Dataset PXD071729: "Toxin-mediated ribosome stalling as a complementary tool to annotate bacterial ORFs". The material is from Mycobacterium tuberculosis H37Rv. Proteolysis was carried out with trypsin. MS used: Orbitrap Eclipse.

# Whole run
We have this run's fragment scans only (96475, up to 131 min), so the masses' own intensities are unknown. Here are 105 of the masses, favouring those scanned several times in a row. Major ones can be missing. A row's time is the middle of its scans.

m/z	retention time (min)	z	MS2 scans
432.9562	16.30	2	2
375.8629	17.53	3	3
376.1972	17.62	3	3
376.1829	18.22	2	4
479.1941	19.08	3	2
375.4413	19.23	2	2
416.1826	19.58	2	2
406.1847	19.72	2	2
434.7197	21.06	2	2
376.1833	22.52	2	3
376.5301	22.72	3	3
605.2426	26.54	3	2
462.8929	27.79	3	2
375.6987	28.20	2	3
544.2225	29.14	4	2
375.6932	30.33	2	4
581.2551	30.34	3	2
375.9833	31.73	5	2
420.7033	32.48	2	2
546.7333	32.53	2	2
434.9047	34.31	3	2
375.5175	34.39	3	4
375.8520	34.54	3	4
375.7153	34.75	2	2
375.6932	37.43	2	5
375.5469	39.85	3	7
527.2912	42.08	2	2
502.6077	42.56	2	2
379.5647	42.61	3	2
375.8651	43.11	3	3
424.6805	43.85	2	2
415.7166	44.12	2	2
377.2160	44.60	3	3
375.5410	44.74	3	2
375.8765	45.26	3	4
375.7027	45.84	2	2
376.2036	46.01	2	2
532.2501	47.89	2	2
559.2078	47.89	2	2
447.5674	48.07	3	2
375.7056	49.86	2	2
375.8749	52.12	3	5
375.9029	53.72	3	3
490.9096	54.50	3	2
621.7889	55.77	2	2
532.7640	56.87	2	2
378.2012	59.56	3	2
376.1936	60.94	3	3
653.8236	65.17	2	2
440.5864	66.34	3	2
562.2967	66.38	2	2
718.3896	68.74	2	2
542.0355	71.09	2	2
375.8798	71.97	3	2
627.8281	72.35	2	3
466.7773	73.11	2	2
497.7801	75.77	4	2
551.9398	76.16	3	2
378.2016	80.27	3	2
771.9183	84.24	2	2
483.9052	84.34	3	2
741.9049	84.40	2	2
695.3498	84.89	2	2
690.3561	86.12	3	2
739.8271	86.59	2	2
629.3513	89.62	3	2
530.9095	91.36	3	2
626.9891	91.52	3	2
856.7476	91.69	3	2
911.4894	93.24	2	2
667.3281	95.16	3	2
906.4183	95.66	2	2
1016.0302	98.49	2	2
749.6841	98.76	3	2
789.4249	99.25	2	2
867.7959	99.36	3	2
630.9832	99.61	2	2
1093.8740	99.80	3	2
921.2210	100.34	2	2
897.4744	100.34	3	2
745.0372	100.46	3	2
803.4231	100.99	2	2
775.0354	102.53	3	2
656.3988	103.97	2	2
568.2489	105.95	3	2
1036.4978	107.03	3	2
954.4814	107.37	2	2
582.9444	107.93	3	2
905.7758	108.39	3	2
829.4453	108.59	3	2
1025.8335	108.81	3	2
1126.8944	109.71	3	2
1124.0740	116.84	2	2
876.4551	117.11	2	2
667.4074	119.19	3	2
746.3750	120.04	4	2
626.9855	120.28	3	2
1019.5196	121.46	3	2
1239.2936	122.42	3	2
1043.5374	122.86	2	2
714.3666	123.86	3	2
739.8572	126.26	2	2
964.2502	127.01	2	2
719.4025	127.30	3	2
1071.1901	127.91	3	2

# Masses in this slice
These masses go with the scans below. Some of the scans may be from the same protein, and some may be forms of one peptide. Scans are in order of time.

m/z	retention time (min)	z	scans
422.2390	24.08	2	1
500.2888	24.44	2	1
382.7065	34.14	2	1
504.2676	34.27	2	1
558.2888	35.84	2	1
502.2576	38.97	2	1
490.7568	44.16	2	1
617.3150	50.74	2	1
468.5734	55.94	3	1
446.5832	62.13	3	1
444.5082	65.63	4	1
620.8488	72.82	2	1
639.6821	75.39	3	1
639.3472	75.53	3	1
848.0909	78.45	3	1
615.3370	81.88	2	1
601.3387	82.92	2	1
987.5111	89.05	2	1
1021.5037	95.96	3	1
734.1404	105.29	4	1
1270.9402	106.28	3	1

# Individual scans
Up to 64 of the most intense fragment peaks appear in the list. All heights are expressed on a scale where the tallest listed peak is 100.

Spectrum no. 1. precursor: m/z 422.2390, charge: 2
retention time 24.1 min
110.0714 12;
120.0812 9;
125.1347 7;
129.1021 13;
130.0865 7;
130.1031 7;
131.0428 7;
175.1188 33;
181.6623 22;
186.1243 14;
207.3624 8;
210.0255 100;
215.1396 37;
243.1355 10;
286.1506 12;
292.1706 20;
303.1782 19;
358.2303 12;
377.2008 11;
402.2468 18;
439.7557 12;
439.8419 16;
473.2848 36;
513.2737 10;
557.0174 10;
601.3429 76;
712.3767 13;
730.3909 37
Rank 1: LEQAVQR
Confidence in the match: almost certain, 99%
Matched peaks:
110.0714 12 ?;
120.0812 9 ?;
125.1347 7 ?;
129.1021 13 ?;
130.0865 7 ?;
130.1031 7 ?;
131.0428 7 ?;
175.1188 33 y1;
181.6623 22 ?;
186.1243 14 ?;
207.3624 8 ?;
210.0255 100 ?;
215.1396 37 a2;
243.1355 10 b2;
286.1506 12 y2-NH3;
292.1706 20 ?;
303.1782 19 y2;
358.2303 12 ?;
377.2008 11 ?;
402.2468 18 y3;
439.7557 12 ?;
439.8419 16 ?;
473.2848 36 y4;
513.2737 10 ?;
557.0174 10 ?;
601.3429 76 y5;
712.3767 13 y6-H2O;
730.3909 37 y6

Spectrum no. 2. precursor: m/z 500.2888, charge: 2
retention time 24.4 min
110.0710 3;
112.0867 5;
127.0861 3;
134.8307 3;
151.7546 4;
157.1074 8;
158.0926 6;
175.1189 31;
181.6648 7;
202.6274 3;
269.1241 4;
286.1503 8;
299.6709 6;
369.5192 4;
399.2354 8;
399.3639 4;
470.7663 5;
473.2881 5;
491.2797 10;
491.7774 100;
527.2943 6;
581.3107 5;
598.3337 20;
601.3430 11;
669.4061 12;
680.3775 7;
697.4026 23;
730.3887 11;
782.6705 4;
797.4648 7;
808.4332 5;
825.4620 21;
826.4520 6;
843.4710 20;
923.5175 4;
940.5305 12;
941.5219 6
Against scan 1, this peptide measures about 156.10 Da heavier. The peaks in common include that scan's y1, y4, y5 and y6. Shifted by that mass: scan 1's b2 to 399.2354 (b3 here).
Rank 1: RLEQAVQR
Confidence in the match: almost certain, 99%
Matched peaks:
110.0710 3 ?;
112.0867 5 immonium R-NH3;
127.0861 3 ?;
134.8307 3 ?;
151.7546 4 ?;
157.1074 8 y1-H2O;
158.0926 6 y1-NH3;
175.1189 31 y1;
181.6648 7 ?;
202.6274 3 ?;
269.1241 4 ?;
286.1503 8 y2-NH3;
299.6709 6 b5 2+;
369.5192 4 ?;
399.2354 8 b3;
399.3639 4 ?;
470.7663 5 ?;
473.2881 5 y4;
491.2797 10 prec-H2O 2+;
491.7774 100 prec-NH3 2+;
527.2943 6 b4;
581.3107 5 b5-NH3;
598.3337 20 b5;
601.3430 11 y5;
669.4061 12 a6;
680.3775 7 b6-NH3;
697.4026 23 b6;
730.3887 11 y6;
782.6705 4 ?;
797.4648 7 a7;
808.4332 5 b7-NH3;
825.4620 21 b7;
826.4520 6 y7-NH3;
843.4710 20 y7;
923.5175 4 ?;
940.5305 12 ?;
941.5219 6 ?

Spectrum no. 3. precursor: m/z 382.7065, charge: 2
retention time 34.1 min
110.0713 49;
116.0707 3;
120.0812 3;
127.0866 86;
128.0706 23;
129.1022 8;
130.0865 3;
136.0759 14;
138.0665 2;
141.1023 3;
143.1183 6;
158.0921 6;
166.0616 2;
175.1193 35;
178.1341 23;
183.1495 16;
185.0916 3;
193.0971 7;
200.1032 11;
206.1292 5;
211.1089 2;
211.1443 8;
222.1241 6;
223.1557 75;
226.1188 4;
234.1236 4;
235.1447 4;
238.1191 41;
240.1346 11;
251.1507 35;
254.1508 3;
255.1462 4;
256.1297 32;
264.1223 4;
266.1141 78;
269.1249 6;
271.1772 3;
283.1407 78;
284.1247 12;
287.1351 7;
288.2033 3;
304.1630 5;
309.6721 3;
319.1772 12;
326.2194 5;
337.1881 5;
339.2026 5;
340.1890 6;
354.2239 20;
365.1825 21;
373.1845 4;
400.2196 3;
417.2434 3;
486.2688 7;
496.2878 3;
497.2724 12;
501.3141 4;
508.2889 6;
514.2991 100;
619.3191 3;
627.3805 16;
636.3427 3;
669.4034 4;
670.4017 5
Rank 1: GAQGYLR
Confidence in the match: highly likely, 90%
Matched peaks:
110.0713 49 ?;
116.0707 3 ?;
120.0812 3 ?;
127.0866 86 ?;
128.0706 23 ?;
129.1022 8 ?;
130.0865 3 ?;
136.0759 14 immonium Y;
138.0665 2 ?;
141.1023 3 ?;
143.1183 6 ?;
158.0921 6 y1-NH3;
166.0616 2 ?;
175.1193 35 y1;
178.1341 23 ?;
183.1495 16 ?;
185.0916 3 ?;
193.0971 7 ?;
200.1032 11 ?;
206.1292 5 ?;
211.1089 2 ?;
211.1443 8 ?;
222.1241 6 ?;
223.1557 75 ?;
226.1188 4 ?;
234.1236 4 ?;
235.1447 4 ?;
238.1191 41 ?;
240.1346 11 ?;
251.1507 35 ?;
254.1508 3 ?;
255.1462 4 ?;
256.1297 32 ?;
264.1223 4 ?;
266.1141 78 ?;
269.1249 6 ?;
271.1772 3 y2-NH3;
283.1407 78 ?;
284.1247 12 ?;
287.1351 7 ?;
288.2033 3 y2;
304.1630 5 ?;
309.6721 3 ?;
319.1772 12 ?;
326.2194 5 ?;
337.1881 5 ?;
339.2026 5 ?;
340.1890 6 ?;
354.2239 20 ?;
365.1825 21 ?;
373.1845 4 ?;
400.2196 3 ?;
417.2434 3 ?;
486.2688 7 ?;
496.2878 3 ?;
497.2724 12 ?;
501.3141 4 ?;
508.2889 6 y4;
514.2991 100 ?;
619.3191 3 y5-NH3;
627.3805 16 ?;
636.3427 3 y5;
669.4034 4 ?;
670.4017 5 ?

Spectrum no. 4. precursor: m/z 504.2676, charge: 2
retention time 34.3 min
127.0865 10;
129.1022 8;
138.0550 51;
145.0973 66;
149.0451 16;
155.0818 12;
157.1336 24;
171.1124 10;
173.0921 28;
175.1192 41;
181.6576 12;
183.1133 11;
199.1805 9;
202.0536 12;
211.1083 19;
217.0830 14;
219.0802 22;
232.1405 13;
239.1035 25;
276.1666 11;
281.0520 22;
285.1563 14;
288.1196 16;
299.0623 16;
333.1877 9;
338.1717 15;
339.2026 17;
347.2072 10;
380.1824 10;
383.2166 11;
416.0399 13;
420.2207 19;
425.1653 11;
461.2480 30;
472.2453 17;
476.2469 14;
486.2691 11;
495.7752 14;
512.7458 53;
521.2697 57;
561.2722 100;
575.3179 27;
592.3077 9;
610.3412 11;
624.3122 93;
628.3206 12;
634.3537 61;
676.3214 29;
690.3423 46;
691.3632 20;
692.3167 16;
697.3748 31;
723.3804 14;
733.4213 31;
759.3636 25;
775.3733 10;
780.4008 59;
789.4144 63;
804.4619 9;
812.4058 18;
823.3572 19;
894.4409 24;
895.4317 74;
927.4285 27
Rank 1: INGVYGQTR
Confidence in the match: almost certain, 99%
Matched peaks:
127.0865 10 ?;
129.1022 8 ?;
138.0550 51 ?;
145.0973 66 ?;
149.0451 16 ?;
155.0818 12 ?;
157.1336 24 ?;
171.1124 10 ?;
173.0921 28 ?;
175.1192 41 y1;
181.6576 12 ?;
183.1133 11 ?;
199.1805 9 ?;
202.0536 12 ?;
211.1083 19 b2-NH3;
217.0830 14 ?;
219.0802 22 ?;
232.1405 13 ?;
239.1035 25 ?;
276.1666 11 y2;
281.0520 22 ?;
285.1563 14 b3;
288.1196 16 ?;
299.0623 16 ?;
333.1877 9 ?;
338.1717 15 ?;
339.2026 17 ?;
347.2072 10 ?;
380.1824 10 ?;
383.2166 11 ?;
416.0399 13 ?;
420.2207 19 ?;
425.1653 11 ?;
461.2480 30 y4;
472.2453 17 ?;
476.2469 14 ?;
486.2691 11 ?;
495.7752 14 ?;
512.7458 53 ?;
521.2697 57 ?;
561.2722 100 ?;
575.3179 27 ?;
592.3077 9 ?;
610.3412 11 ?;
624.3122 93 y5;
628.3206 12 ?;
634.3537 61 ?;
676.3214 29 ?;
690.3423 46 ?;
691.3632 20 ?;
692.3167 16 ?;
697.3748 31 ?;
723.3804 14 y6;
733.4213 31 ?;
759.3636 25 ?;
775.3733 10 ?;
780.4008 59 y7;
789.4144 63 ?;
804.4619 9 ?;
812.4058 18 ?;
823.3572 19 ?;
894.4409 24 y8;
895.4317 74 ?;
927.4285 27 ?
Probable second peptide in the scan: TADTPPDDSGGLHAR, 3+, precursor 503.90. Ions: 173.0921 b2 | 288.1196 b3 | 383.2166 y3 | 610.3412 y6 | 697.3748 y7 | 812.4058 y8 | 927.4285 y9

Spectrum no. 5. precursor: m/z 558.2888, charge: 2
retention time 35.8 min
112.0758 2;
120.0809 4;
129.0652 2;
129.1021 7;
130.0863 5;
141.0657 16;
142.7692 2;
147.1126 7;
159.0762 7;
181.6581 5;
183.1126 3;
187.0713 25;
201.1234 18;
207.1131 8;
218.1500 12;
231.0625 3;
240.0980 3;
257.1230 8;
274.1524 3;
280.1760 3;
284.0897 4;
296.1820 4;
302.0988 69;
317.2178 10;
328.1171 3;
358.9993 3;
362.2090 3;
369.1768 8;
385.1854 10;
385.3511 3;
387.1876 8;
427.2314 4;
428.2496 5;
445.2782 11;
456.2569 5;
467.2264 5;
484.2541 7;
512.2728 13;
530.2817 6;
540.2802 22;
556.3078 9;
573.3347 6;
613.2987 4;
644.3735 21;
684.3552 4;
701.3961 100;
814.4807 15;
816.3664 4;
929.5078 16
Rank 1: ADDLGAQQVAK
Confidence in the match: almost certain, 99%
Matched peaks:
112.0758 2 ?;
120.0809 4 ?;
129.0652 2 internal-GA;
129.1021 7 y1-H2O;
130.0863 5 y1-NH3;
141.0657 16 ?;
142.7692 2 ?;
147.1126 7 y1;
159.0762 7 a2;
181.6581 5 ?;
183.1126 3 ?;
187.0713 25 b2;
201.1234 18 y2-NH3;
207.1131 8 ?;
218.1500 12 y2;
231.0625 3 internal-DD;
240.0980 3 ?;
257.1230 8 internal-QQ;
274.1524 3 ?;
280.1760 3 ?;
284.0897 4 b3-H2O;
296.1820 4 ?;
302.0988 69 b3;
317.2178 10 y3;
328.1171 3 ?;
358.9993 3 ?;
362.2090 3 ?;
369.1768 8 ?;
385.1854 10 internal-GAQQ;
385.3511 3 ?;
387.1876 8 ?;
427.2314 4 internal-AQQV;
428.2496 5 y4-NH3;
445.2782 11 y4;
456.2569 5 y9-H2O 2+;
467.2264 5 ?;
484.2541 7 ?;
512.2728 13 ?;
530.2817 6 ?;
540.2802 22 ?;
556.3078 9 y5-NH3;
573.3347 6 y5;
613.2987 4 ?;
644.3735 21 y6;
684.3552 4 ?;
701.3961 100 y7;
814.4807 15 y8;
816.3664 4 ?;
929.5078 16 y9

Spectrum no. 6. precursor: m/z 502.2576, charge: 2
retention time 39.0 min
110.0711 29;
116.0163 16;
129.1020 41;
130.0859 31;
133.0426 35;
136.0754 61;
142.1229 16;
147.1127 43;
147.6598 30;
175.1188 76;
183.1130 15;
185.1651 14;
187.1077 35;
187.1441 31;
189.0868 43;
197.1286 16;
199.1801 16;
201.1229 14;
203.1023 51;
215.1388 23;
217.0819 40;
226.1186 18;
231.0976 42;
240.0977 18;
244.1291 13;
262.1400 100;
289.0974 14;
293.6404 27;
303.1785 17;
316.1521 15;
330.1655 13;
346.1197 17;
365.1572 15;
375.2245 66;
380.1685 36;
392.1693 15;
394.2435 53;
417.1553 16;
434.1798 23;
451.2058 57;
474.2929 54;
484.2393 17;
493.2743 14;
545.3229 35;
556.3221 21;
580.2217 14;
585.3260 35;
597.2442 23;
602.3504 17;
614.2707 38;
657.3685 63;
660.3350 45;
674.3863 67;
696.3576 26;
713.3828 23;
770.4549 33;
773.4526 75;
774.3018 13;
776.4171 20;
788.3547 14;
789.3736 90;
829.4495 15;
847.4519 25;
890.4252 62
Rank 1: LTEDLEQR
Confidence in the match: almost certain, 99%
Matched peaks:
110.0711 29 ?;
116.0163 16 ?;
129.1020 41 ?;
130.0859 31 ?;
133.0426 35 ?;
136.0754 61 ?;
142.1229 16 ?;
147.1127 43 ?;
147.6598 30 ?;
175.1188 76 y1;
183.1130 15 ?;
185.1651 14 ?;
187.1077 35 ?;
187.1441 31 a2;
189.0868 43 ?;
197.1286 16 b2-H2O;
199.1801 16 ?;
201.1229 14 ?;
203.1023 51 ?;
215.1388 23 b2;
217.0819 40 ?;
226.1186 18 ?;
231.0976 42 ?;
240.0977 18 ?;
244.1291 13 ?;
262.1400 100 ?;
289.0974 14 ?;
293.6404 27 ?;
303.1785 17 y2;
316.1521 15 ?;
330.1655 13 ?;
346.1197 17 ?;
365.1572 15 ?;
375.2245 66 ?;
380.1685 36 ?;
392.1693 15 ?;
394.2435 53 ?;
417.1553 16 ?;
434.1798 23 ?;
451.2058 57 ?;
474.2929 54 ?;
484.2393 17 ?;
493.2743 14 ?;
545.3229 35 ?;
556.3221 21 ?;
580.2217 14 ?;
585.3260 35 ?;
597.2442 23 ?;
602.3504 17 ?;
614.2707 38 ?;
657.3685 63 ?;
660.3350 45 y5;
674.3863 67 ?;
696.3576 26 ?;
713.3828 23 ?;
770.4549 33 ?;
773.4526 75 ?;
774.3018 13 ?;
776.4171 20 ?;
788.3547 14 ?;
789.3736 90 y6;
829.4495 15 ?;
847.4519 25 ?;
890.4252 62 y7
Probable second peptide in the scan: NQHAYC[+57.0215]QQVLDK, 3+, precursor 501.91. Ions: 147.1127 y1 | 262.1400 y2 | 375.2245 y3 | 380.1685 b3 | 451.2058 b4 | 474.2929 y4 | 602.3504 y5 | 614.2707 b5 | 774.3018 b6

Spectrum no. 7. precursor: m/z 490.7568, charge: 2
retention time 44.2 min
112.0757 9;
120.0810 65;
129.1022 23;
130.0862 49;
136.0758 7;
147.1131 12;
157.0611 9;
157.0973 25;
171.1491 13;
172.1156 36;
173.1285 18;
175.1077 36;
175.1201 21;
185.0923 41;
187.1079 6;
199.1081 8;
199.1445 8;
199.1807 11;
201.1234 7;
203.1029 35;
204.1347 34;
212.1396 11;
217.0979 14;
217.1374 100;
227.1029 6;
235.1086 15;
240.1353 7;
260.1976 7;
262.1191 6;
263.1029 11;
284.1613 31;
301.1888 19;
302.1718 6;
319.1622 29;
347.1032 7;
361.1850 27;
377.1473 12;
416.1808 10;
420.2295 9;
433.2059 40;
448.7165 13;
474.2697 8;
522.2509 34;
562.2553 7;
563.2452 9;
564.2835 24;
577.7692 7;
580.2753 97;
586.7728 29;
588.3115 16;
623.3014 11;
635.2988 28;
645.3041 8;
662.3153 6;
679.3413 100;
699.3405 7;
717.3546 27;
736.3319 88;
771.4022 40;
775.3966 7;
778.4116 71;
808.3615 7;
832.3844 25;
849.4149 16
Rank 1: TTVVFNDGK
Confidence in the match: almost certain, 99%
Matched peaks:
112.0757 9 ?;
120.0810 65 immonium F;
129.1022 23 y1-H2O;
130.0862 49 y1-NH3;
136.0758 7 ?;
147.1131 12 y1;
157.0611 9 ?;
157.0973 25 ?;
171.1491 13 internal-VV-CO;
172.1156 36 ?;
173.1285 18 internal-TV-CO;
175.1077 36 a2;
175.1201 21 ?;
185.0923 41 b2-H2O;
187.1079 6 y2-NH3;
199.1081 8 ?;
199.1445 8 internal-VV;
199.1807 11 ?;
201.1234 7 internal-TV;
203.1029 35 b2;
204.1347 34 y2;
212.1396 11 ?;
217.0979 14 ?;
217.1374 100 ?;
227.1029 6 ?;
235.1086 15 ?;
240.1353 7 ?;
260.1976 7 ?;
262.1191 6 internal-FN;
263.1029 11 ?;
284.1613 31 b3-H2O;
301.1888 19 ?;
302.1718 6 b3;
319.1622 29 y3;
347.1032 7 ?;
361.1850 27 ?;
377.1473 12 internal-FND;
416.1808 10 y4-NH3;
420.2295 9 ?;
433.2059 40 y4;
448.7165 13 ?;
474.2697 8 ?;
522.2509 34 ?;
562.2553 7 ?;
563.2452 9 y5-NH3;
564.2835 24 ?;
577.7692 7 ?;
580.2753 97 y5;
586.7728 29 ?;
588.3115 16 ?;
623.3014 11 ?;
635.2988 28 ?;
645.3041 8 ?;
662.3153 6 y6-NH3;
679.3413 100 y6;
699.3405 7 ?;
717.3546 27 ?;
736.3319 88 ?;
771.4022 40 ?;
775.3966 7 ?;
778.4116 71 y7;
808.3615 7 ?;
832.3844 25 ?;
849.4149 16 ?
Probable second peptide in the scan: FDENIADR, 2+, precursor 490.23. Ions: 175.1201 y1 | 263.1029 b2 | 361.1850 y3 | 474.2697 y4 | 588.3115 y5 | 717.3546 y6 | 832.3844 y7

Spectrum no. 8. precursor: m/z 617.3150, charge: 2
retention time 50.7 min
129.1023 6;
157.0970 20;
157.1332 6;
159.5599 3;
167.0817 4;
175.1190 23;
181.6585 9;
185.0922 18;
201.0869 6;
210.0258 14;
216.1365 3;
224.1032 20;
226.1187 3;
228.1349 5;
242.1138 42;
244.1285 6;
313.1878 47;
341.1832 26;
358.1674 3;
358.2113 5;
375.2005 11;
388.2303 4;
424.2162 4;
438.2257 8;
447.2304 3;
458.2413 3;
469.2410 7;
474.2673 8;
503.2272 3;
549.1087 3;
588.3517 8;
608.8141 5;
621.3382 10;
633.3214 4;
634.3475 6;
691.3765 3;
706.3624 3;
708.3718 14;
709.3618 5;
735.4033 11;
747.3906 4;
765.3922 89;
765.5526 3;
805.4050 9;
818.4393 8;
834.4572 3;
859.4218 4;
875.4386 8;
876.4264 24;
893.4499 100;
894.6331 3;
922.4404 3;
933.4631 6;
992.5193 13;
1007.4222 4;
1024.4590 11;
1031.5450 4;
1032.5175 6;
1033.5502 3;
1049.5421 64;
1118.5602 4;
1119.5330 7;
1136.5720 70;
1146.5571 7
Rank 1: PSGVQGSFVAER
Confidence in the match: almost certain, 99%
Matched peaks:
129.1023 6 ?;
157.0970 20 a2;
157.1332 6 ?;
159.5599 3 ?;
167.0817 4 b2-H2O;
175.1190 23 y1;
181.6585 9 ?;
185.0922 18 b2;
201.0869 6 internal-AE;
210.0258 14 ?;
216.1365 3 ?;
224.1032 20 b3-H2O;
226.1187 3 internal-SGV-H2O;
228.1349 5 internal-VQ;
242.1138 42 b3;
244.1285 6 internal-SGV;
313.1878 47 a4;
341.1832 26 b4;
358.1674 3 ?;
358.2113 5 ?;
375.2005 11 y3;
388.2303 4 ?;
424.2162 4 ?;
438.2257 8 y8-H2O 2+;
447.2304 3 y8 2+;
458.2413 3 ?;
469.2410 7 b5;
474.2673 8 y4;
503.2272 3 ?;
549.1087 3 ?;
588.3517 8 ?;
608.8141 5 ?;
621.3382 10 y5;
633.3214 4 ?;
634.3475 6 ?;
691.3765 3 ?;
706.3624 3 ?;
708.3718 14 y6;
709.3618 5 ?;
735.4033 11 ?;
747.3906 4 ?;
765.3922 89 y7;
765.5526 3 ?;
805.4050 9 ?;
818.4393 8 ?;
834.4572 3 ?;
859.4218 4 ?;
875.4386 8 y8-H2O;
876.4264 24 y8-NH3;
893.4499 100 y8;
894.6331 3 ?;
922.4404 3 ?;
933.4631 6 ?;
992.5193 13 y9;
1007.4222 4 ?;
1024.4590 11 ?;
1031.5450 4 ?;
1032.5175 6 y10-NH3;
1033.5502 3 ?;
1049.5421 64 y10;
1118.5602 4 y11-H2O;
1119.5330 7 y11-NH3;
1136.5720 70 y11;
1146.5571 7 ?

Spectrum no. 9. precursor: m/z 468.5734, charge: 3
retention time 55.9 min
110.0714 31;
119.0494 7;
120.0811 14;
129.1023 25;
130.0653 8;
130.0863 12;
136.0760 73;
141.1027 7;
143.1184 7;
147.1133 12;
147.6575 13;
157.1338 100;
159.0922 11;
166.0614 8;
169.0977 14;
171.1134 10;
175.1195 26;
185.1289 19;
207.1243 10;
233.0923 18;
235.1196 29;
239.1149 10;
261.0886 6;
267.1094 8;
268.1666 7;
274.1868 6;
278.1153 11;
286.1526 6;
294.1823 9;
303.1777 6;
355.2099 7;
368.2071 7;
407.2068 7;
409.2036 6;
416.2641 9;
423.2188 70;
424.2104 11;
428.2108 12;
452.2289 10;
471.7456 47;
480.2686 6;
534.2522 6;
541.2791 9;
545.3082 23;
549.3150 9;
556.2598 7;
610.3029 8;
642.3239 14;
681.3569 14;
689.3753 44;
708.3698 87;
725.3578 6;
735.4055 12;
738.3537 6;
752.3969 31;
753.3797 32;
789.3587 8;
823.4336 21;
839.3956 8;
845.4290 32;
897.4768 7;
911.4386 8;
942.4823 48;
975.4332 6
Rank 1: AIYNPHYEIQR
Confidence in the match: almost certain, 99%
Matched peaks:
110.0714 31 immonium H;
119.0494 7 ?;
120.0811 14 ?;
129.1023 25 ?;
130.0653 8 ?;
130.0863 12 ?;
136.0760 73 immonium Y;
141.1027 7 ?;
143.1184 7 ?;
147.1133 12 ?;
147.6575 13 ?;
157.1338 100 a2;
159.0922 11 ?;
166.0614 8 ?;
169.0977 14 ?;
171.1134 10 ?;
175.1195 26 y1;
185.1289 19 b2;
207.1243 10 internal-PH-CO;
233.0923 18 ?;
235.1196 29 internal-PH;
239.1149 10 ?;
261.0886 6 ?;
267.1094 8 ?;
268.1666 7 ?;
274.1868 6 ?;
278.1153 11 internal-YN;
286.1526 6 y2-NH3;
294.1823 9 ?;
303.1777 6 y2;
355.2099 7 ?;
368.2071 7 ?;
407.2068 7 ?;
409.2036 6 ?;
416.2641 9 y3;
423.2188 70 y6 2+;
424.2104 11 ?;
428.2108 12 ?;
452.2289 10 ?;
471.7456 47 y7 2+;
480.2686 6 ?;
534.2522 6 ?;
541.2791 9 b5-H2O;
545.3082 23 y4;
549.3150 9 ?;
556.2598 7 ?;
610.3029 8 y9 2+;
642.3239 14 ?;
681.3569 14 ?;
689.3753 44 ?;
708.3698 87 y5;
725.3578 6 ?;
735.4055 12 ?;
738.3537 6 ?;
752.3969 31 ?;
753.3797 32 ?;
789.3587 8 ?;
823.4336 21 ?;
839.3956 8 ?;
845.4290 32 y6;
897.4768 7 ?;
911.4386 8 ?;
942.4823 48 y7;
975.4332 6 ?

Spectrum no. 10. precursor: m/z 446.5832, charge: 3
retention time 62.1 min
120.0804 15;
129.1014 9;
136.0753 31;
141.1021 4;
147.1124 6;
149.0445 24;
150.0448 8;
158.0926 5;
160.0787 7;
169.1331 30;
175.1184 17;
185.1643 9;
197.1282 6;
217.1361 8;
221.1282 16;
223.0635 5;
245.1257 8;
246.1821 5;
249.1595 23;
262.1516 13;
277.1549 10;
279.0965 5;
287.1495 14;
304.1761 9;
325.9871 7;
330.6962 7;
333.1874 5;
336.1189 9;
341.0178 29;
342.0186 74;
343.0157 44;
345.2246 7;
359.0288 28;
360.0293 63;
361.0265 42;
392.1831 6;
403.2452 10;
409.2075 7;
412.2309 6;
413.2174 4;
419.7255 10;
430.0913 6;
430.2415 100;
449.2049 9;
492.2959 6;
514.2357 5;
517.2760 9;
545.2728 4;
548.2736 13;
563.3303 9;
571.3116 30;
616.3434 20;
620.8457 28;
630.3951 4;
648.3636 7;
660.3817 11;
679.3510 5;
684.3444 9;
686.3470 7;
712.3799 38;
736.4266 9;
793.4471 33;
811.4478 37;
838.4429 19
Rank 1: PVFRPPVDPASR
Confidence in the match: almost certain, 99%
Matched peaks:
120.0804 15 immonium F;
129.1014 9 ?;
136.0753 31 ?;
141.1021 4 ?;
147.1124 6 ?;
149.0445 24 ?;
150.0448 8 ?;
158.0926 5 y1-NH3;
160.0787 7 ?;
169.1331 30 a2;
175.1184 17 y1;
185.1643 9 ?;
197.1282 6 b2;
217.1361 8 ?;
221.1282 16 ?;
223.0635 5 ?;
245.1257 8 y2-NH3;
246.1821 5 ?;
249.1595 23 ?;
262.1516 13 y2;
277.1549 10 ?;
279.0965 5 ?;
287.1495 14 ?;
304.1761 9 ?;
325.9871 7 ?;
330.6962 7 ?;
333.1874 5 y3;
336.1189 9 ?;
341.0178 29 ?;
342.0186 74 ?;
343.0157 44 ?;
345.2246 7 ?;
359.0288 28 ?;
360.0293 63 ?;
361.0265 42 ?;
392.1831 6 ?;
403.2452 10 internal-VFR;
409.2075 7 internal-PPVD;
412.2309 6 y4-H2O;
413.2174 4 y4-NH3;
419.7255 10 y8 2+;
430.0913 6 ?;
430.2415 100 y4;
449.2049 9 ?;
492.2959 6 ?;
514.2357 5 ?;
517.2760 9 ?;
545.2728 4 y5;
548.2736 13 ?;
563.3303 9 ?;
571.3116 30 y10 2+;
616.3434 20 ?;
620.8457 28 y11 2+;
630.3951 4 ?;
648.3636 7 ?;
660.3817 11 ?;
679.3510 5 ?;
684.3444 9 ?;
686.3470 7 ?;
712.3799 38 ?;
736.4266 9 ?;
793.4471 33 ?;
811.4478 37 ?;
838.4429 19 y8

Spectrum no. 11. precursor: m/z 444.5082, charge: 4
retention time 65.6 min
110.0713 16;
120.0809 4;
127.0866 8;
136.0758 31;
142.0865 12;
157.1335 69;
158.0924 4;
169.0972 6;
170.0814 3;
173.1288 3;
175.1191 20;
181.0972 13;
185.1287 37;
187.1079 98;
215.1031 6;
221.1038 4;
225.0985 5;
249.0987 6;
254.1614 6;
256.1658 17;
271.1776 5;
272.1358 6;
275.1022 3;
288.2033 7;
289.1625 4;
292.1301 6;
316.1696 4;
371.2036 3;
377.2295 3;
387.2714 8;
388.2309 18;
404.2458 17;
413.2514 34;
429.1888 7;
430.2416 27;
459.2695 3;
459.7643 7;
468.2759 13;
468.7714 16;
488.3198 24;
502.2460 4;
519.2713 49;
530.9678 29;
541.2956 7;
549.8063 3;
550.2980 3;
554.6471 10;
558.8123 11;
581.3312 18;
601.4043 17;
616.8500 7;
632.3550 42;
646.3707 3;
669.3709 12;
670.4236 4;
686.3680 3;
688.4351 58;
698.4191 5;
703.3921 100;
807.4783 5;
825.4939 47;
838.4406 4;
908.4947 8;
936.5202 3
Compared with scan 10, this peptide measures about 437.28 Da heavier. Recurring here: that scan's y1, y4 and y8.
Rank 1: LAPRPVFRPPVDPASR
Confidence in the match: highly likely, 90%
Matched peaks:
110.0713 16 ?;
120.0809 4 immonium F;
127.0866 8 ?;
136.0758 31 ?;
142.0865 12 ?;
157.1335 69 a2;
158.0924 4 y1-NH3;
169.0972 6 ?;
170.0814 3 ?;
173.1288 3 ?;
175.1191 20 y1;
181.0972 13 ?;
185.1287 37 b2;
187.1079 98 ?;
215.1031 6 ?;
221.1038 4 ?;
225.0985 5 ?;
249.0987 6 ?;
254.1614 6 ?;
256.1658 17 ?;
271.1776 5 ?;
272.1358 6 ?;
275.1022 3 ?;
288.2033 7 ?;
289.1625 4 ?;
292.1301 6 ?;
316.1696 4 ?;
371.2036 3 ?;
377.2295 3 ?;
387.2714 8 ?;
388.2309 18 ?;
404.2458 17 ?;
413.2514 34 ?;
429.1888 7 ?;
430.2416 27 y4;
459.2695 3 ?;
459.7643 7 ?;
468.2759 13 ?;
468.7714 16 ?;
488.3198 24 ?;
502.2460 4 ?;
519.2713 49 ?;
530.9678 29 y14 3+;
541.2956 7 ?;
549.8063 3 ?;
550.2980 3 ?;
554.6471 10 y15 3+;
558.8123 11 ?;
581.3312 18 ?;
601.4043 17 ?;
616.8500 7 ?;
632.3550 42 ?;
646.3707 3 ?;
669.3709 12 y12 2+;
670.4236 4 ?;
686.3680 3 ?;
688.4351 58 ?;
698.4191 5 ?;
703.3921 100 ?;
807.4783 5 ?;
825.4939 47 ?;
838.4406 4 y8;
908.4947 8 ?;
936.5202 3 ?
Probable second peptide in the scan: DVYQHSLTVLR, 3+, precursor 444.24. Ions: 215.1031 b2 | 288.2033 y2 | 387.2714 y3 | 488.3198 y4 | 601.4043 y5 | 688.4351 y6 | 825.4939 y7

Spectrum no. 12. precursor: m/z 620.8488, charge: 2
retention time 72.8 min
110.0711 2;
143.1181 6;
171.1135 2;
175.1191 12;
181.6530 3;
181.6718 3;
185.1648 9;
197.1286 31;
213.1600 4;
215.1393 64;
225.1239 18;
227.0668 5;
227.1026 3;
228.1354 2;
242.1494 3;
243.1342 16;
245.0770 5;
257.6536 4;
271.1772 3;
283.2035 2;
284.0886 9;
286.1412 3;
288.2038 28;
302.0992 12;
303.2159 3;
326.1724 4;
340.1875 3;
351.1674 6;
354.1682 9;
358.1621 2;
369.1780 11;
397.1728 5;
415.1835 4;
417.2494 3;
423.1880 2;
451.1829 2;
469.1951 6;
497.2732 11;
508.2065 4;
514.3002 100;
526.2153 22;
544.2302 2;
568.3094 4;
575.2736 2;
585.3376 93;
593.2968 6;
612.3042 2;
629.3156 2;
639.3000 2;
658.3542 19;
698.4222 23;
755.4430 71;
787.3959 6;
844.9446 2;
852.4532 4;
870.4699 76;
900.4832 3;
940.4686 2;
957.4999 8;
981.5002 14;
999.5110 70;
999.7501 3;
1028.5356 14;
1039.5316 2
Rank 1: VLAGLEPIESGR
Confidence in the match: highly likely, 90%
Matched peaks:
110.0711 2 ?;
143.1181 6 ?;
171.1135 2 ?;
175.1191 12 y1;
181.6530 3 ?;
181.6718 3 ?;
185.1648 9 a2;
197.1286 31 ?;
213.1600 4 b2;
215.1393 64 ?;
225.1239 18 ?;
227.0668 5 ?;
227.1026 3 ?;
228.1354 2 ?;
242.1494 3 ?;
243.1342 16 ?;
245.0770 5 ?;
257.6536 4 ?;
271.1772 3 ?;
283.2035 2 ?;
284.0886 9 ?;
286.1412 3 ?;
288.2038 28 ?;
302.0992 12 ?;
303.2159 3 ?;
326.1724 4 ?;
340.1875 3 ?;
351.1674 6 ?;
354.1682 9 ?;
358.1621 2 ?;
369.1780 11 ?;
397.1728 5 ?;
415.1835 4 ?;
417.2494 3 ?;
423.1880 2 ?;
451.1829 2 ?;
469.1951 6 ?;
497.2732 11 ?;
508.2065 4 ?;
514.3002 100 ?;
526.2153 22 ?;
544.2302 2 ?;
568.3094 4 ?;
575.2736 2 ?;
585.3376 93 ?;
593.2968 6 ?;
612.3042 2 ?;
629.3156 2 ?;
639.3000 2 ?;
658.3542 19 y6;
698.4222 23 ?;
755.4430 71 ?;
787.3959 6 y7;
844.9446 2 ?;
852.4532 4 ?;
870.4699 76 ?;
900.4832 3 y8;
940.4686 2 y9-NH3;
957.4999 8 y9;
981.5002 14 ?;
999.5110 70 ?;
999.7501 3 ?;
1028.5356 14 y10;
1039.5316 2 ?

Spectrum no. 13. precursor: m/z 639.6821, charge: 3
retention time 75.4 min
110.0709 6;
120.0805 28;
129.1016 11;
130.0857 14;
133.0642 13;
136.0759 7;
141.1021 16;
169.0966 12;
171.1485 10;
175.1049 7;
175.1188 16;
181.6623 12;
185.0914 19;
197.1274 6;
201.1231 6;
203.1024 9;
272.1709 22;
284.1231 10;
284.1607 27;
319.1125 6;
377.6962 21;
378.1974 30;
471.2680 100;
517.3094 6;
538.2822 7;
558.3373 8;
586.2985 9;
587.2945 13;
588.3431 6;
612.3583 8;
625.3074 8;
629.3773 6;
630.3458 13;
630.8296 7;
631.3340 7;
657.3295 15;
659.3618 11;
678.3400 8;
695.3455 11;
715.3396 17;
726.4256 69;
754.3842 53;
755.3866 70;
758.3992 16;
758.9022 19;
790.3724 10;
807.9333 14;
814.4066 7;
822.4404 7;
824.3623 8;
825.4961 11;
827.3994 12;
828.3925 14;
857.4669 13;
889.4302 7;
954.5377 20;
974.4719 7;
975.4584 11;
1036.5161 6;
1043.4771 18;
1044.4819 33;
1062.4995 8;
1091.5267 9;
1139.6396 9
Rank 1: TTVVFNDGKEVPANLVGR selected as M+1
Confidence in the match: almost certain, 99%
Matched peaks:
110.0709 6 ?;
120.0805 28 immonium F;
129.1016 11 ?;
130.0857 14 ?;
133.0642 13 ?;
136.0759 7 ?;
141.1021 16 ?;
169.0966 12 ?;
171.1485 10 ?;
175.1049 7 a2;
175.1188 16 y1;
181.6623 12 ?;
185.0914 19 b2-H2O;
197.1274 6 ?;
201.1231 6 ?;
203.1024 9 b2;
272.1709 22 ?;
284.1231 10 ?;
284.1607 27 b3-H2O;
319.1125 6 ?;
377.6962 21 ?;
378.1974 30 ?;
471.2680 100 ?;
517.3094 6 ?;
538.2822 7 ?;
558.3373 8 y5;
586.2985 9 ?;
587.2945 13 b11-NH3 2+;
588.3431 6 ?;
612.3583 8 ?;
625.3074 8 ?;
629.3773 6 y6;
630.3458 13 ?;
630.8296 7 ?;
631.3340 7 ?;
657.3295 15 ?;
659.3618 11 ?;
678.3400 8 ?;
695.3455 11 ?;
715.3396 17 ?;
726.4256 69 y7;
754.3842 53 ?;
755.3866 70 ?;
758.3992 16 y14 2+;
758.9022 19 y14 2+ iso1;
790.3724 10 ?;
807.9333 14 y15 2+;
814.4066 7 ?;
822.4404 7 ?;
824.3623 8 ?;
825.4961 11 y8;
827.3994 12 ?;
828.3925 14 ?;
857.4669 13 y16 2+;
889.4302 7 ?;
954.5377 20 y9;
974.4719 7 ?;
975.4584 11 ?;
1036.5161 6 ?;
1043.4771 18 ?;
1044.4819 33 ?;
1062.4995 8 ?;
1091.5267 9 b10;
1139.6396 9 ?

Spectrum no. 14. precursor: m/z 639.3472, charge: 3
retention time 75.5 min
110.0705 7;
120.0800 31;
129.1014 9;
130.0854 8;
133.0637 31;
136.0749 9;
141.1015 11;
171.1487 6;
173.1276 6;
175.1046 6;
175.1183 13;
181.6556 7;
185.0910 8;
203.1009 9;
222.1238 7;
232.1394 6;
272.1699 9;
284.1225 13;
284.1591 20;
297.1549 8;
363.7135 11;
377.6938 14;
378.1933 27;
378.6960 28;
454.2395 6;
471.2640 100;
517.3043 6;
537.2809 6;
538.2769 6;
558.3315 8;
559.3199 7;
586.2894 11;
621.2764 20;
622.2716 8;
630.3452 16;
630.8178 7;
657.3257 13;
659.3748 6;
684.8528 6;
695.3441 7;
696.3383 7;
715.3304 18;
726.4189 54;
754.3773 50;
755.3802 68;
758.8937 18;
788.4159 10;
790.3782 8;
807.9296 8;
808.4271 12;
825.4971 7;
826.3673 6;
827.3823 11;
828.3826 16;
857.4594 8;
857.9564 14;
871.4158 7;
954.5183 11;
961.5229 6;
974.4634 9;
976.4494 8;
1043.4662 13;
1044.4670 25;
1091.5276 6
Rank 1: TTVVFNDGKEVPANLVGR
Confidence in the match: almost certain, 99%
Matched peaks:
110.0705 7 ?;
120.0800 31 immonium F;
129.1014 9 ?;
130.0854 8 ?;
133.0637 31 ?;
136.0749 9 ?;
141.1015 11 ?;
171.1487 6 ?;
173.1276 6 ?;
175.1046 6 a2;
175.1183 13 y1;
181.6556 7 ?;
185.0910 8 b2-H2O;
203.1009 9 b2;
222.1238 7 ?;
232.1394 6 y2;
272.1699 9 ?;
284.1225 13 ?;
284.1591 20 b3-H2O;
297.1549 8 ?;
363.7135 11 y7 2+;
377.6938 14 ?;
378.1933 27 ?;
378.6960 28 ?;
454.2395 6 ?;
471.2640 100 ?;
517.3043 6 ?;
537.2809 6 ?;
538.2769 6 ?;
558.3315 8 y5;
559.3199 7 ?;
586.2894 11 ?;
621.2764 20 ?;
622.2716 8 ?;
630.3452 16 ?;
630.8178 7 ?;
657.3257 13 ?;
659.3748 6 ?;
684.8528 6 y13 2+;
695.3441 7 ?;
696.3383 7 ?;
715.3304 18 ?;
726.4189 54 y7;
754.3773 50 ?;
755.3802 68 ?;
758.8937 18 ?;
788.4159 10 ?;
790.3782 8 ?;
807.9296 8 y15 2+;
808.4271 12 y15 2+ iso1;
825.4971 7 y8;
826.3673 6 ?;
827.3823 11 ?;
828.3826 16 ?;
857.4594 8 y16 2+;
857.9564 14 y16 2+ iso1;
871.4158 7 ?;
954.5183 11 y9;
961.5229 6 ?;
974.4634 9 ?;
976.4494 8 ?;
1043.4662 13 ?;
1044.4670 25 ?;
1091.5276 6 b10
Probable second peptide in the scan: TANLHSAMFSVPADPAQR, 3+, precursor 638.32. Ions: 471.2640 y4 | 586.2894 y5 | 657.3257 y6 | 695.3441 b7 | 754.3773 y7

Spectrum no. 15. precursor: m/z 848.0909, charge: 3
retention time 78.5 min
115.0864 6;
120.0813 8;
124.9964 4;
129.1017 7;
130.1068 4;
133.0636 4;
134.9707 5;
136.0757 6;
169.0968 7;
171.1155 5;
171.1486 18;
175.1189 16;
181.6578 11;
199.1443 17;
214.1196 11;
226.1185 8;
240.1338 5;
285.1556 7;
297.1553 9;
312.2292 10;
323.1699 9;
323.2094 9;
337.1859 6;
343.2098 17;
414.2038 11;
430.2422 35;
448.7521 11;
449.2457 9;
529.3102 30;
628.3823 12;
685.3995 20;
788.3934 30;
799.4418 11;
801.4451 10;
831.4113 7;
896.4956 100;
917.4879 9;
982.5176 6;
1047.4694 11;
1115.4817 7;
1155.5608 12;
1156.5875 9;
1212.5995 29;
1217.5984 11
Rank 1: VVLANDYSGPGSGLGGSDPNGVVSPAR
Confidence in the match: almost certain, 99%
Matched peaks:
115.0864 6 ?;
120.0813 8 ?;
124.9964 4 ?;
129.1017 7 ?;
130.1068 4 ?;
133.0636 4 ?;
134.9707 5 ?;
136.0757 6 immonium Y;
169.0968 7 internal-PA;
171.1155 5 ?;
171.1486 18 a2;
175.1189 16 y1;
181.6578 11 ?;
199.1443 17 b2;
214.1196 11 ?;
226.1185 8 ?;
240.1338 5 ?;
285.1556 7 internal-GLGG;
297.1553 9 ?;
312.2292 10 b3;
323.1699 9 ?;
323.2094 9 ?;
337.1859 6 ?;
343.2098 17 y3;
414.2038 11 ?;
430.2422 35 y4;
448.7521 11 y9 2+;
449.2457 9 ?;
529.3102 30 y5;
628.3823 12 y6;
685.3995 20 y7;
788.3934 30 ?;
799.4418 11 y8;
801.4451 10 ?;
831.4113 7 ?;
896.4956 100 y9;
917.4879 9 ?;
982.5176 6 ?;
1047.4694 11 ?;
1115.4817 7 ?;
1155.5608 12 ?;
1156.5875 9 ?;
1212.5995 29 y13;
1217.5984 11 ?

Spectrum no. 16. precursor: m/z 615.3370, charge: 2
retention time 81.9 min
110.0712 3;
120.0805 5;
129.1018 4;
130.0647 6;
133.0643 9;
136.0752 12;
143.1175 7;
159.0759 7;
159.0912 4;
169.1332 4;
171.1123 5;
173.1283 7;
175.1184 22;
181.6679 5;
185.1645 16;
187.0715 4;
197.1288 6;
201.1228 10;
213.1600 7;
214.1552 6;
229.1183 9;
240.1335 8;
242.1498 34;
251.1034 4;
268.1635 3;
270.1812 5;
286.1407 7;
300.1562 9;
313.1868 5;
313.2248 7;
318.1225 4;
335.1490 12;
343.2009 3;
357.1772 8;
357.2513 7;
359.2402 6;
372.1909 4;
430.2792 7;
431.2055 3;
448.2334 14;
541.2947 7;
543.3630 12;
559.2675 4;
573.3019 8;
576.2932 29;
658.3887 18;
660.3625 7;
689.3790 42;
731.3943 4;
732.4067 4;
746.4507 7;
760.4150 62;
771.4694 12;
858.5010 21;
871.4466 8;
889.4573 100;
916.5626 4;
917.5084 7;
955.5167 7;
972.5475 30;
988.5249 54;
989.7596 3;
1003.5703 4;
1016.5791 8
Rank 1: AGIVEAIQLC[+57.0215]R
Confidence in the match: almost certain, 99%
Matched peaks:
110.0712 3 ?;
120.0805 5 ?;
129.1018 4 ?;
130.0647 6 ?;
133.0643 9 ?;
136.0752 12 ?;
143.1175 7 internal-GI-CO;
159.0759 7 ?;
159.0912 4 ?;
169.1332 4 ?;
171.1123 5 internal-GI;
173.1283 7 ?;
175.1184 22 y1;
181.6679 5 ?;
185.1645 16 internal-IV-CO;
187.0715 4 ?;
197.1288 6 ?;
201.1228 10 internal-VE-CO;
213.1600 7 internal-IV;
214.1552 6 a3;
229.1183 9 internal-VE;
240.1335 8 ?;
242.1498 34 b3;
251.1034 4 ?;
268.1635 3 ?;
270.1812 5 internal-GIV;
286.1407 7 ?;
300.1562 9 internal-VEA;
313.1868 5 internal-AIQ;
313.2248 7 ?;
318.1225 4 y2-NH3;
335.1490 12 y2;
343.2009 3 ?;
357.1772 8 ?;
357.2513 7 ?;
359.2402 6 ?;
372.1909 4 ?;
430.2792 7 ?;
431.2055 3 y3-NH3;
448.2334 14 y3;
541.2947 7 b6;
543.3630 12 ?;
559.2675 4 y4-NH3;
573.3019 8 ?;
576.2932 29 y4;
658.3887 18 ?;
660.3625 7 ?;
689.3790 42 y5;
731.3943 4 ?;
732.4067 4 ?;
746.4507 7 ?;
760.4150 62 y6;
771.4694 12 ?;
858.5010 21 ?;
871.4466 8 y7-H2O;
889.4573 100 y7;
916.5626 4 ?;
917.5084 7 ?;
955.5167 7 ?;
972.5475 30 ?;
988.5249 54 y8;
989.7596 3 ?;
1003.5703 4 ?;
1016.5791 8 ?

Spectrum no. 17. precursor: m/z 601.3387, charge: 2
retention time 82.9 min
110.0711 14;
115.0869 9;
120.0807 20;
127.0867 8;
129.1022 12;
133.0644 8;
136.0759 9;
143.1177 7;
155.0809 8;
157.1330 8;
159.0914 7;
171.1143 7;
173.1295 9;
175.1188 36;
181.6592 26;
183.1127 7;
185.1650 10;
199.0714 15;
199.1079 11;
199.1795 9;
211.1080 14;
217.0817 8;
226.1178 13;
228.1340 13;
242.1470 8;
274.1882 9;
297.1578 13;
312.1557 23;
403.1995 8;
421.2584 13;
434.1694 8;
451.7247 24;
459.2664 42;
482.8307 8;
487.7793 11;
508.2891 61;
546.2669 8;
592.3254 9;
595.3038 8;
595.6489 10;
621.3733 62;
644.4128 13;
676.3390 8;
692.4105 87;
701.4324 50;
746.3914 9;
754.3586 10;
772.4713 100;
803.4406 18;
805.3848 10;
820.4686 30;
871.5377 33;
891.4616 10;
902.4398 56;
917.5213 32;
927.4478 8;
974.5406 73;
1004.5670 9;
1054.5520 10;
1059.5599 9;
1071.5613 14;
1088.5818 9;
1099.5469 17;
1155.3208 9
Rank 1: LNGPQALSFVR
Confidence in the match: almost certain, 99%
Matched peaks:
110.0711 14 ?;
115.0869 9 ?;
120.0807 20 immonium F;
127.0867 8 internal-GP-CO;
129.1022 12 ?;
133.0644 8 ?;
136.0759 9 ?;
143.1177 7 ?;
155.0809 8 internal-GP;
157.1330 8 ?;
159.0914 7 ?;
171.1143 7 ?;
173.1295 9 ?;
175.1188 36 y1;
181.6592 26 ?;
183.1127 7 ?;
185.1650 10 ?;
199.0714 15 ?;
199.1079 11 ?;
199.1795 9 ?;
211.1080 14 b2-NH3;
217.0817 8 ?;
226.1178 13 internal-PQ;
228.1340 13 b2;
242.1470 8 ?;
274.1882 9 y2;
297.1578 13 internal-PQA;
312.1557 23 ?;
403.1995 8 ?;
421.2584 13 y3;
434.1694 8 ?;
451.7247 24 ?;
459.2664 42 y8 2+;
482.8307 8 ?;
487.7793 11 y9 2+;
508.2891 61 y4;
546.2669 8 ?;
592.3254 9 prec-H2O 2+;
595.3038 8 ?;
595.6489 10 ?;
621.3733 62 y5;
644.4128 13 ?;
676.3390 8 ?;
692.4105 87 y6;
701.4324 50 ?;
746.3914 9 ?;
754.3586 10 ?;
772.4713 100 ?;
803.4406 18 y7-NH3;
805.3848 10 ?;
820.4686 30 y7;
871.5377 33 ?;
891.4616 10 ?;
902.4398 56 ?;
917.5213 32 y8;
927.4478 8 ?;
974.5406 73 y9;
1004.5670 9 ?;
1054.5520 10 ?;
1059.5599 9 ?;
1071.5613 14 y10-NH3;
1088.5818 9 y10;
1099.5469 17 ?;
1155.3208 9 ?
Probable second peptide in the scan: ESLVAGGSLVLR, 2+, precursor 600.85. Ions: 217.0817 b2 | 644.4128 y6 | 701.4324 y7 | 772.4713 y8 | 871.5377 y9

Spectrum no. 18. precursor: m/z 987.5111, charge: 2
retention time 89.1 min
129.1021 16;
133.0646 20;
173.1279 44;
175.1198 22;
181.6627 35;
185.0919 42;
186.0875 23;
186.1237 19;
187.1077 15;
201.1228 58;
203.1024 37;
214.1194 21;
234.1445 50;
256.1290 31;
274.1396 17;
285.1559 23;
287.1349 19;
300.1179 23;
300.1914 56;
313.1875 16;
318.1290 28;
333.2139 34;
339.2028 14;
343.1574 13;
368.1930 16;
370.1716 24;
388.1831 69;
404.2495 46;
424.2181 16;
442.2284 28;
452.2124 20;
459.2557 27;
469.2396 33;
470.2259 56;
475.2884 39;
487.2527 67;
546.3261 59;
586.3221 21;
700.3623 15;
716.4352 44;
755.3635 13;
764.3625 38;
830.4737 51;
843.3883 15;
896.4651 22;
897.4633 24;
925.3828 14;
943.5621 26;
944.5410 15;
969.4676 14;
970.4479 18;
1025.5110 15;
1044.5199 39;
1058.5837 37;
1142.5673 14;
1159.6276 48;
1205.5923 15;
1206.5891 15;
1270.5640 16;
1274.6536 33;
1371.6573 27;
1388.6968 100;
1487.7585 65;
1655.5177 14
Rank 1: TTANVVNDTDINGLAAAVSK
Confidence in the match: almost certain, 99%
Matched peaks:
129.1021 16 y1-H2O;
133.0646 20 ?;
173.1279 44 ?;
175.1198 22 ?;
181.6627 35 ?;
185.0919 42 b2-H2O;
186.0875 23 internal-AN;
186.1237 19 internal-NV-CO;
187.1077 15 internal-VS;
201.1228 58 ?;
203.1024 37 b2;
214.1194 21 internal-NV;
234.1445 50 y2;
256.1290 31 b3-H2O;
274.1396 17 b3;
285.1559 23 internal-ANV;
287.1349 19 internal-TAN;
300.1179 23 ?;
300.1914 56 ?;
313.1875 16 internal-NVV;
318.1290 28 ?;
333.2139 34 y3;
339.2028 14 ?;
343.1574 13 ?;
368.1930 16 ?;
370.1716 24 b4-H2O;
388.1831 69 b4;
404.2495 46 y4;
424.2181 16 ?;
442.2284 28 ?;
452.2124 20 ?;
459.2557 27 a5;
469.2396 33 b5-H2O;
470.2259 56 b5-NH3;
475.2884 39 y5;
487.2527 67 b5;
546.3261 59 y6;
586.3221 21 b6;
700.3623 15 b7;
716.4352 44 y8;
755.3635 13 ?;
764.3625 38 ?;
830.4737 51 y9;
843.3883 15 ?;
896.4651 22 ?;
897.4633 24 ?;
925.3828 14 ?;
943.5621 26 y10;
944.5410 15 ?;
969.4676 14 ?;
970.4479 18 ?;
1025.5110 15 ?;
1044.5199 39 ?;
1058.5837 37 y11;
1142.5673 14 ?;
1159.6276 48 y12;
1205.5923 15 ?;
1206.5891 15 ?;
1270.5640 16 ?;
1274.6536 33 y13;
1371.6573 27 y14-NH3;
1388.6968 100 y14;
1487.7585 65 y15;
1655.5177 14 ?

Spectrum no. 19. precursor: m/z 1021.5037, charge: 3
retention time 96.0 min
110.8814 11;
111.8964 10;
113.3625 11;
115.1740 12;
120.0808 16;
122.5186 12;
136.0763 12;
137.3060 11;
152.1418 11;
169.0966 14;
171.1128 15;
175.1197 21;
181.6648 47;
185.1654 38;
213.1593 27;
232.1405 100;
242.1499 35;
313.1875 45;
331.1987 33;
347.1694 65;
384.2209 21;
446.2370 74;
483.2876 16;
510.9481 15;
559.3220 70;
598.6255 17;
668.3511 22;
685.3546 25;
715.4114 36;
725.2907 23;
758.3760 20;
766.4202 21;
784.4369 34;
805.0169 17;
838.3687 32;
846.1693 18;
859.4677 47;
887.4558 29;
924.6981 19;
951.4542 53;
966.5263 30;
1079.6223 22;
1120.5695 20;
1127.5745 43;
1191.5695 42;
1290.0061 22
Rank 1: VAAAVADSVVTIESVSDQEGM[+15.9949]QGSGVIVDGR
Confidence in the match: highly likely, 90%
Matched peaks:
110.8814 11 ?;
111.8964 10 ?;
113.3625 11 ?;
115.1740 12 ?;
120.0808 16 ?;
122.5186 12 ?;
136.0763 12 ?;
137.3060 11 ?;
152.1418 11 ?;
169.0966 14 ?;
171.1128 15 b2;
175.1197 21 y1;
181.6648 47 ?;
185.1654 38 internal-VI-CO;
213.1593 27 internal-VI;
232.1405 100 y2;
242.1499 35 b3;
313.1875 45 b4;
331.1987 33 ?;
347.1694 65 y3;
384.2209 21 ?;
446.2370 74 y4;
483.2876 16 b6;
510.9481 15 ?;
559.3220 70 y5;
598.6255 17 ?;
668.3511 22 ?;
685.3546 25 b8;
715.4114 36 y7;
725.2907 23 ?;
758.3760 20 ?;
766.4202 21 b9-H2O;
784.4369 34 y8-H2O;
805.0169 17 ?;
838.3687 32 ?;
846.1693 18 ?;
859.4677 47 y9;
887.4558 29 ?;
924.6981 19 ?;
951.4542 53 ?;
966.5263 30 b11-H2O;
1079.6223 22 b12-H2O;
1120.5695 20 ?;
1127.5745 43 ?;
1191.5695 42 y12;
1290.0061 22 ?

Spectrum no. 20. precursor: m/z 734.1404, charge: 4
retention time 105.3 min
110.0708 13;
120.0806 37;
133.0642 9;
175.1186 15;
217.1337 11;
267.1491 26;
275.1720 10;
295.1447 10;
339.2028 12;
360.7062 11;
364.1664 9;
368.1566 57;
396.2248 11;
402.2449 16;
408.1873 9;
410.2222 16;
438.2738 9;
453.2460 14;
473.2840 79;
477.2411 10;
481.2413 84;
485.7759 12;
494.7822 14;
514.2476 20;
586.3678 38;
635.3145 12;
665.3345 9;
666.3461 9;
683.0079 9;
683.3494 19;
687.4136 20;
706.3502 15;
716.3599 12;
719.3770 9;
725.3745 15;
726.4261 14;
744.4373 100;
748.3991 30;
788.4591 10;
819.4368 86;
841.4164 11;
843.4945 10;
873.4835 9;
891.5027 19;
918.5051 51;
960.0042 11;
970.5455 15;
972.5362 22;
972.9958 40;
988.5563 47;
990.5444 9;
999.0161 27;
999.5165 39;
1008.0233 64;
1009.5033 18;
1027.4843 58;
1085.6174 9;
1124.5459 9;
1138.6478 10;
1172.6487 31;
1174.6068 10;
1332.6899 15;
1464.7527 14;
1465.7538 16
Rank 1: TEHLPGIAVPTVFTHGTADPFGTLAQVR selected as M+1
Confidence in the match: almost certain, 99%
Matched peaks:
110.0708 13 immonium H;
120.0806 37 immonium F;
133.0642 9 ?;
175.1186 15 y1;
217.1337 11 ?;
267.1491 26 ?;
275.1720 10 ?;
295.1447 10 ?;
339.2028 12 internal-PGIA;
360.7062 11 ?;
364.1664 9 ?;
368.1566 57 b3;
396.2248 11 ?;
402.2449 16 y3;
408.1873 9 ?;
410.2222 16 b8 2+;
438.2738 9 internal-PGIAV;
453.2460 14 a4;
473.2840 79 y4;
477.2411 10 ?;
481.2413 84 b4;
485.7759 12 y9-H2O 2+;
494.7822 14 y9 2+;
514.2476 20 ?;
586.3678 38 y5;
635.3145 12 b6;
665.3345 9 ?;
666.3461 9 ?;
683.0079 9 ?;
683.3494 19 internal-PTVFTH;
687.4136 20 y6;
706.3502 15 ?;
716.3599 12 ?;
719.3770 9 ?;
725.3745 15 ?;
726.4261 14 y7-H2O;
744.4373 100 y7;
748.3991 30 b7;
788.4591 10 ?;
819.4368 86 b8;
841.4164 11 ?;
843.4945 10 ?;
873.4835 9 ?;
891.5027 19 y8;
918.5051 51 b9;
960.0042 11 ?;
970.5455 15 y9-H2O;
972.5362 22 ?;
972.9958 40 b19 2+;
988.5563 47 y9;
990.5444 9 ?;
999.0161 27 y19-H2O 2+;
999.5165 39 y19-NH3 2+;
1008.0233 64 y19 2+;
1009.5033 18 ?;
1027.4843 58 ?;
1085.6174 9 ?;
1124.5459 9 ?;
1138.6478 10 ?;
1172.6487 31 ?;
1174.6068 10 ?;
1332.6899 15 y13;
1464.7527 14 ?;
1465.7538 16 ?

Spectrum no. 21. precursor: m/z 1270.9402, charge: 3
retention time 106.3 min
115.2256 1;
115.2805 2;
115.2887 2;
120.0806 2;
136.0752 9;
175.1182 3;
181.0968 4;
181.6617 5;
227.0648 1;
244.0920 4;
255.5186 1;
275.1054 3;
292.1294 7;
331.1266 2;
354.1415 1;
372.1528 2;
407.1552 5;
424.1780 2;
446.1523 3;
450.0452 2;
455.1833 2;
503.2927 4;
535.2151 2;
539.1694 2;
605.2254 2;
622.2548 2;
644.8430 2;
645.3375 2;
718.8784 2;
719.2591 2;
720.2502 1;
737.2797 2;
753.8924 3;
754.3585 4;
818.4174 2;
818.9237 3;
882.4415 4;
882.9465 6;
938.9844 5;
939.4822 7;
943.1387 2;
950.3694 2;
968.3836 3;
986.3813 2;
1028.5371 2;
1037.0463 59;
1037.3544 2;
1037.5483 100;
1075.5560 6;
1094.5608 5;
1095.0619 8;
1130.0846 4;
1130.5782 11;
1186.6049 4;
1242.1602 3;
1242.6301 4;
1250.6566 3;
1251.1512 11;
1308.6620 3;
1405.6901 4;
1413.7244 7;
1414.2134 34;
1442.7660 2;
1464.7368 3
Rank 1: YQDQSDFTPNDQLADPVLQEAFGRPFAGAESLQR
Confidence in the match: almost certain, 99%
Matched peaks:
115.2256 1 ?;
115.2805 2 ?;
115.2887 2 ?;
120.0806 2 immonium F;
136.0752 9 immonium Y;
175.1182 3 y1;
181.0968 4 ?;
181.6617 5 ?;
227.0648 1 ?;
244.0920 4 ?;
255.5186 1 ?;
275.1054 3 b2-NH3;
292.1294 7 b2;
331.1266 2 internal-DQS;
354.1415 1 ?;
372.1528 2 internal-QDQ;
407.1552 5 b3;
424.1780 2 ?;
446.1523 3 internal-DQSD;
450.0452 2 ?;
455.1833 2 ?;
503.2927 4 y4;
535.2151 2 b4;
539.1694 2 ?;
605.2254 2 b5-NH3;
622.2548 2 b5;
644.8430 2 y12 2+;
645.3375 2 ?;
718.8784 2 ?;
719.2591 2 b6-H2O;
720.2502 1 b6-NH3;
737.2797 2 b6;
753.8924 3 y14 2+;
754.3585 4 ?;
818.4174 2 y15 2+;
818.9237 3 y15 2+ iso1;
882.4415 4 y16 2+;
882.9465 6 y16 2+ iso1;
938.9844 5 y17 2+;
939.4822 7 y17 2+ iso1;
943.1387 2 ?;
950.3694 2 ?;
968.3836 3 ?;
986.3813 2 ?;
1028.5371 2 y19-NH3 2+;
1037.0463 59 y19 2+;
1037.3544 2 ?;
1037.5483 100 y19 2+ iso1;
1075.5560 6 y10;
1094.5608 5 y20 2+;
1095.0619 8 y20 2+ iso1;
1130.0846 4 y21 2+;
1130.5782 11 ?;
1186.6049 4 y22 2+;
1242.1602 3 y23-NH3 2+;
1242.6301 4 ?;
1250.6566 3 y23 2+;
1251.1512 11 ?;
1308.6620 3 ?;
1405.6901 4 ?;
1413.7244 7 y26 2+;
1414.2134 34 ?;
1442.7660 2 ?;
1464.7368 3 ?

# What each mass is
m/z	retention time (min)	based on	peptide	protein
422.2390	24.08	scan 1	LEQAVQR	Conserved protein (CPSA-related protein) (P96872)
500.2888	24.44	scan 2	RLEQAVQR	Conserved protein (CPSA-related protein) (P96872)
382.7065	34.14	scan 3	GAQGYLR	Conserved protein (O07196)
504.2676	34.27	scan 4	INGVYGQTR	Conserved protein (CPSA-related protein) (P96872)
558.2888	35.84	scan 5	ADDLGAQQVAK	Conserved protein (CPSA-related protein) (P96872)
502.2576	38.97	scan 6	LTEDLEQR	Conserved protein (O07196)
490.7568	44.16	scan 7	TTVVFNDGK	htrA1
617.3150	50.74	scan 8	PSGVQGSFVAER	htrA1
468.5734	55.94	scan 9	AIYNPHYEIQR	Conserved protein (O07196)
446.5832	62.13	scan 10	PVFRPPVDPASR	htrA1
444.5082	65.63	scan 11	LAPRPVFRPPVDPASR	htrA1
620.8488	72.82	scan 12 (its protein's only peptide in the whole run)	VLAGLEPIESGR	ugpC (rests on one peptide)
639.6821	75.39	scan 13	TTVVFNDGKEVPANLVGR selected as M+1	htrA1
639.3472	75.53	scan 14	TTVVFNDGKEVPANLVGR	htrA1
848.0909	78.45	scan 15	VVLANDYSGPGSGLGGSDPNGVVSPAR	Conserved protein (CPSA-related protein) (P96872)
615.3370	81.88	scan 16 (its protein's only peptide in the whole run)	AGIVEAIQLC[+57.0215]R	KANL3/Tex30 alpha/beta hydrolase-like domain-containing protein (P96267) (rests on one peptide)
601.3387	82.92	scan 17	LNGPQALSFVR	Conserved protein (CPSA-related protein) (P96872)
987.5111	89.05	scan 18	TTANVVNDTDINGLAAAVSK	Conserved protein (CPSA-related protein) (P96872)
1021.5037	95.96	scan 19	VAAAVADSVVTIESVSDQEGM[+15.9949]QGSGVIVDGR	htrA1
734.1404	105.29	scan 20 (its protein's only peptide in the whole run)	TEHLPGIAVPTVFTHGTADPFGTLAQVR selected as M+1	KANL3/Tex30 alpha/beta hydrolase-like domain-containing protein (P96267) (rests on one peptide)
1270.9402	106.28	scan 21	YQDQSDFTPNDQLADPVLQEAFGRPFAGAESLQR	htrA1

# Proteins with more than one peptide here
- Scans 1, 2, 4, 5, 15, 17 and 18: 7 peptides of Conserved protein (CPSA-related protein) (Rv3267, P96872). These scans cover residues 132-140, 226-236, 277-284, 364-383, 413-423 and 443-469 of its 498 residues.
- Scans 3, 6 and 9: 3 peptides of Conserved protein (Rv2694c, O07196). These scans cover residues 2-8, 14-21 and 112-122 of its 122 residues.
- Scans 7, 8, 10, 11, 13, 14, 19 and 21: 7 peptides of Probable serine protease HtrA1 (htrA1, O06291). These scans cover residues 41-56, 62-73, 79-112, 232-262 and 284-301 of its 528 residues.
- Scans 16 and 20: 2 peptides of KANL3/Tex30 alpha/beta hydrolase-like domain-containing protein (Rv0421c, P96267). These scans cover residues 75-85 and 136-163 of its 209 residues.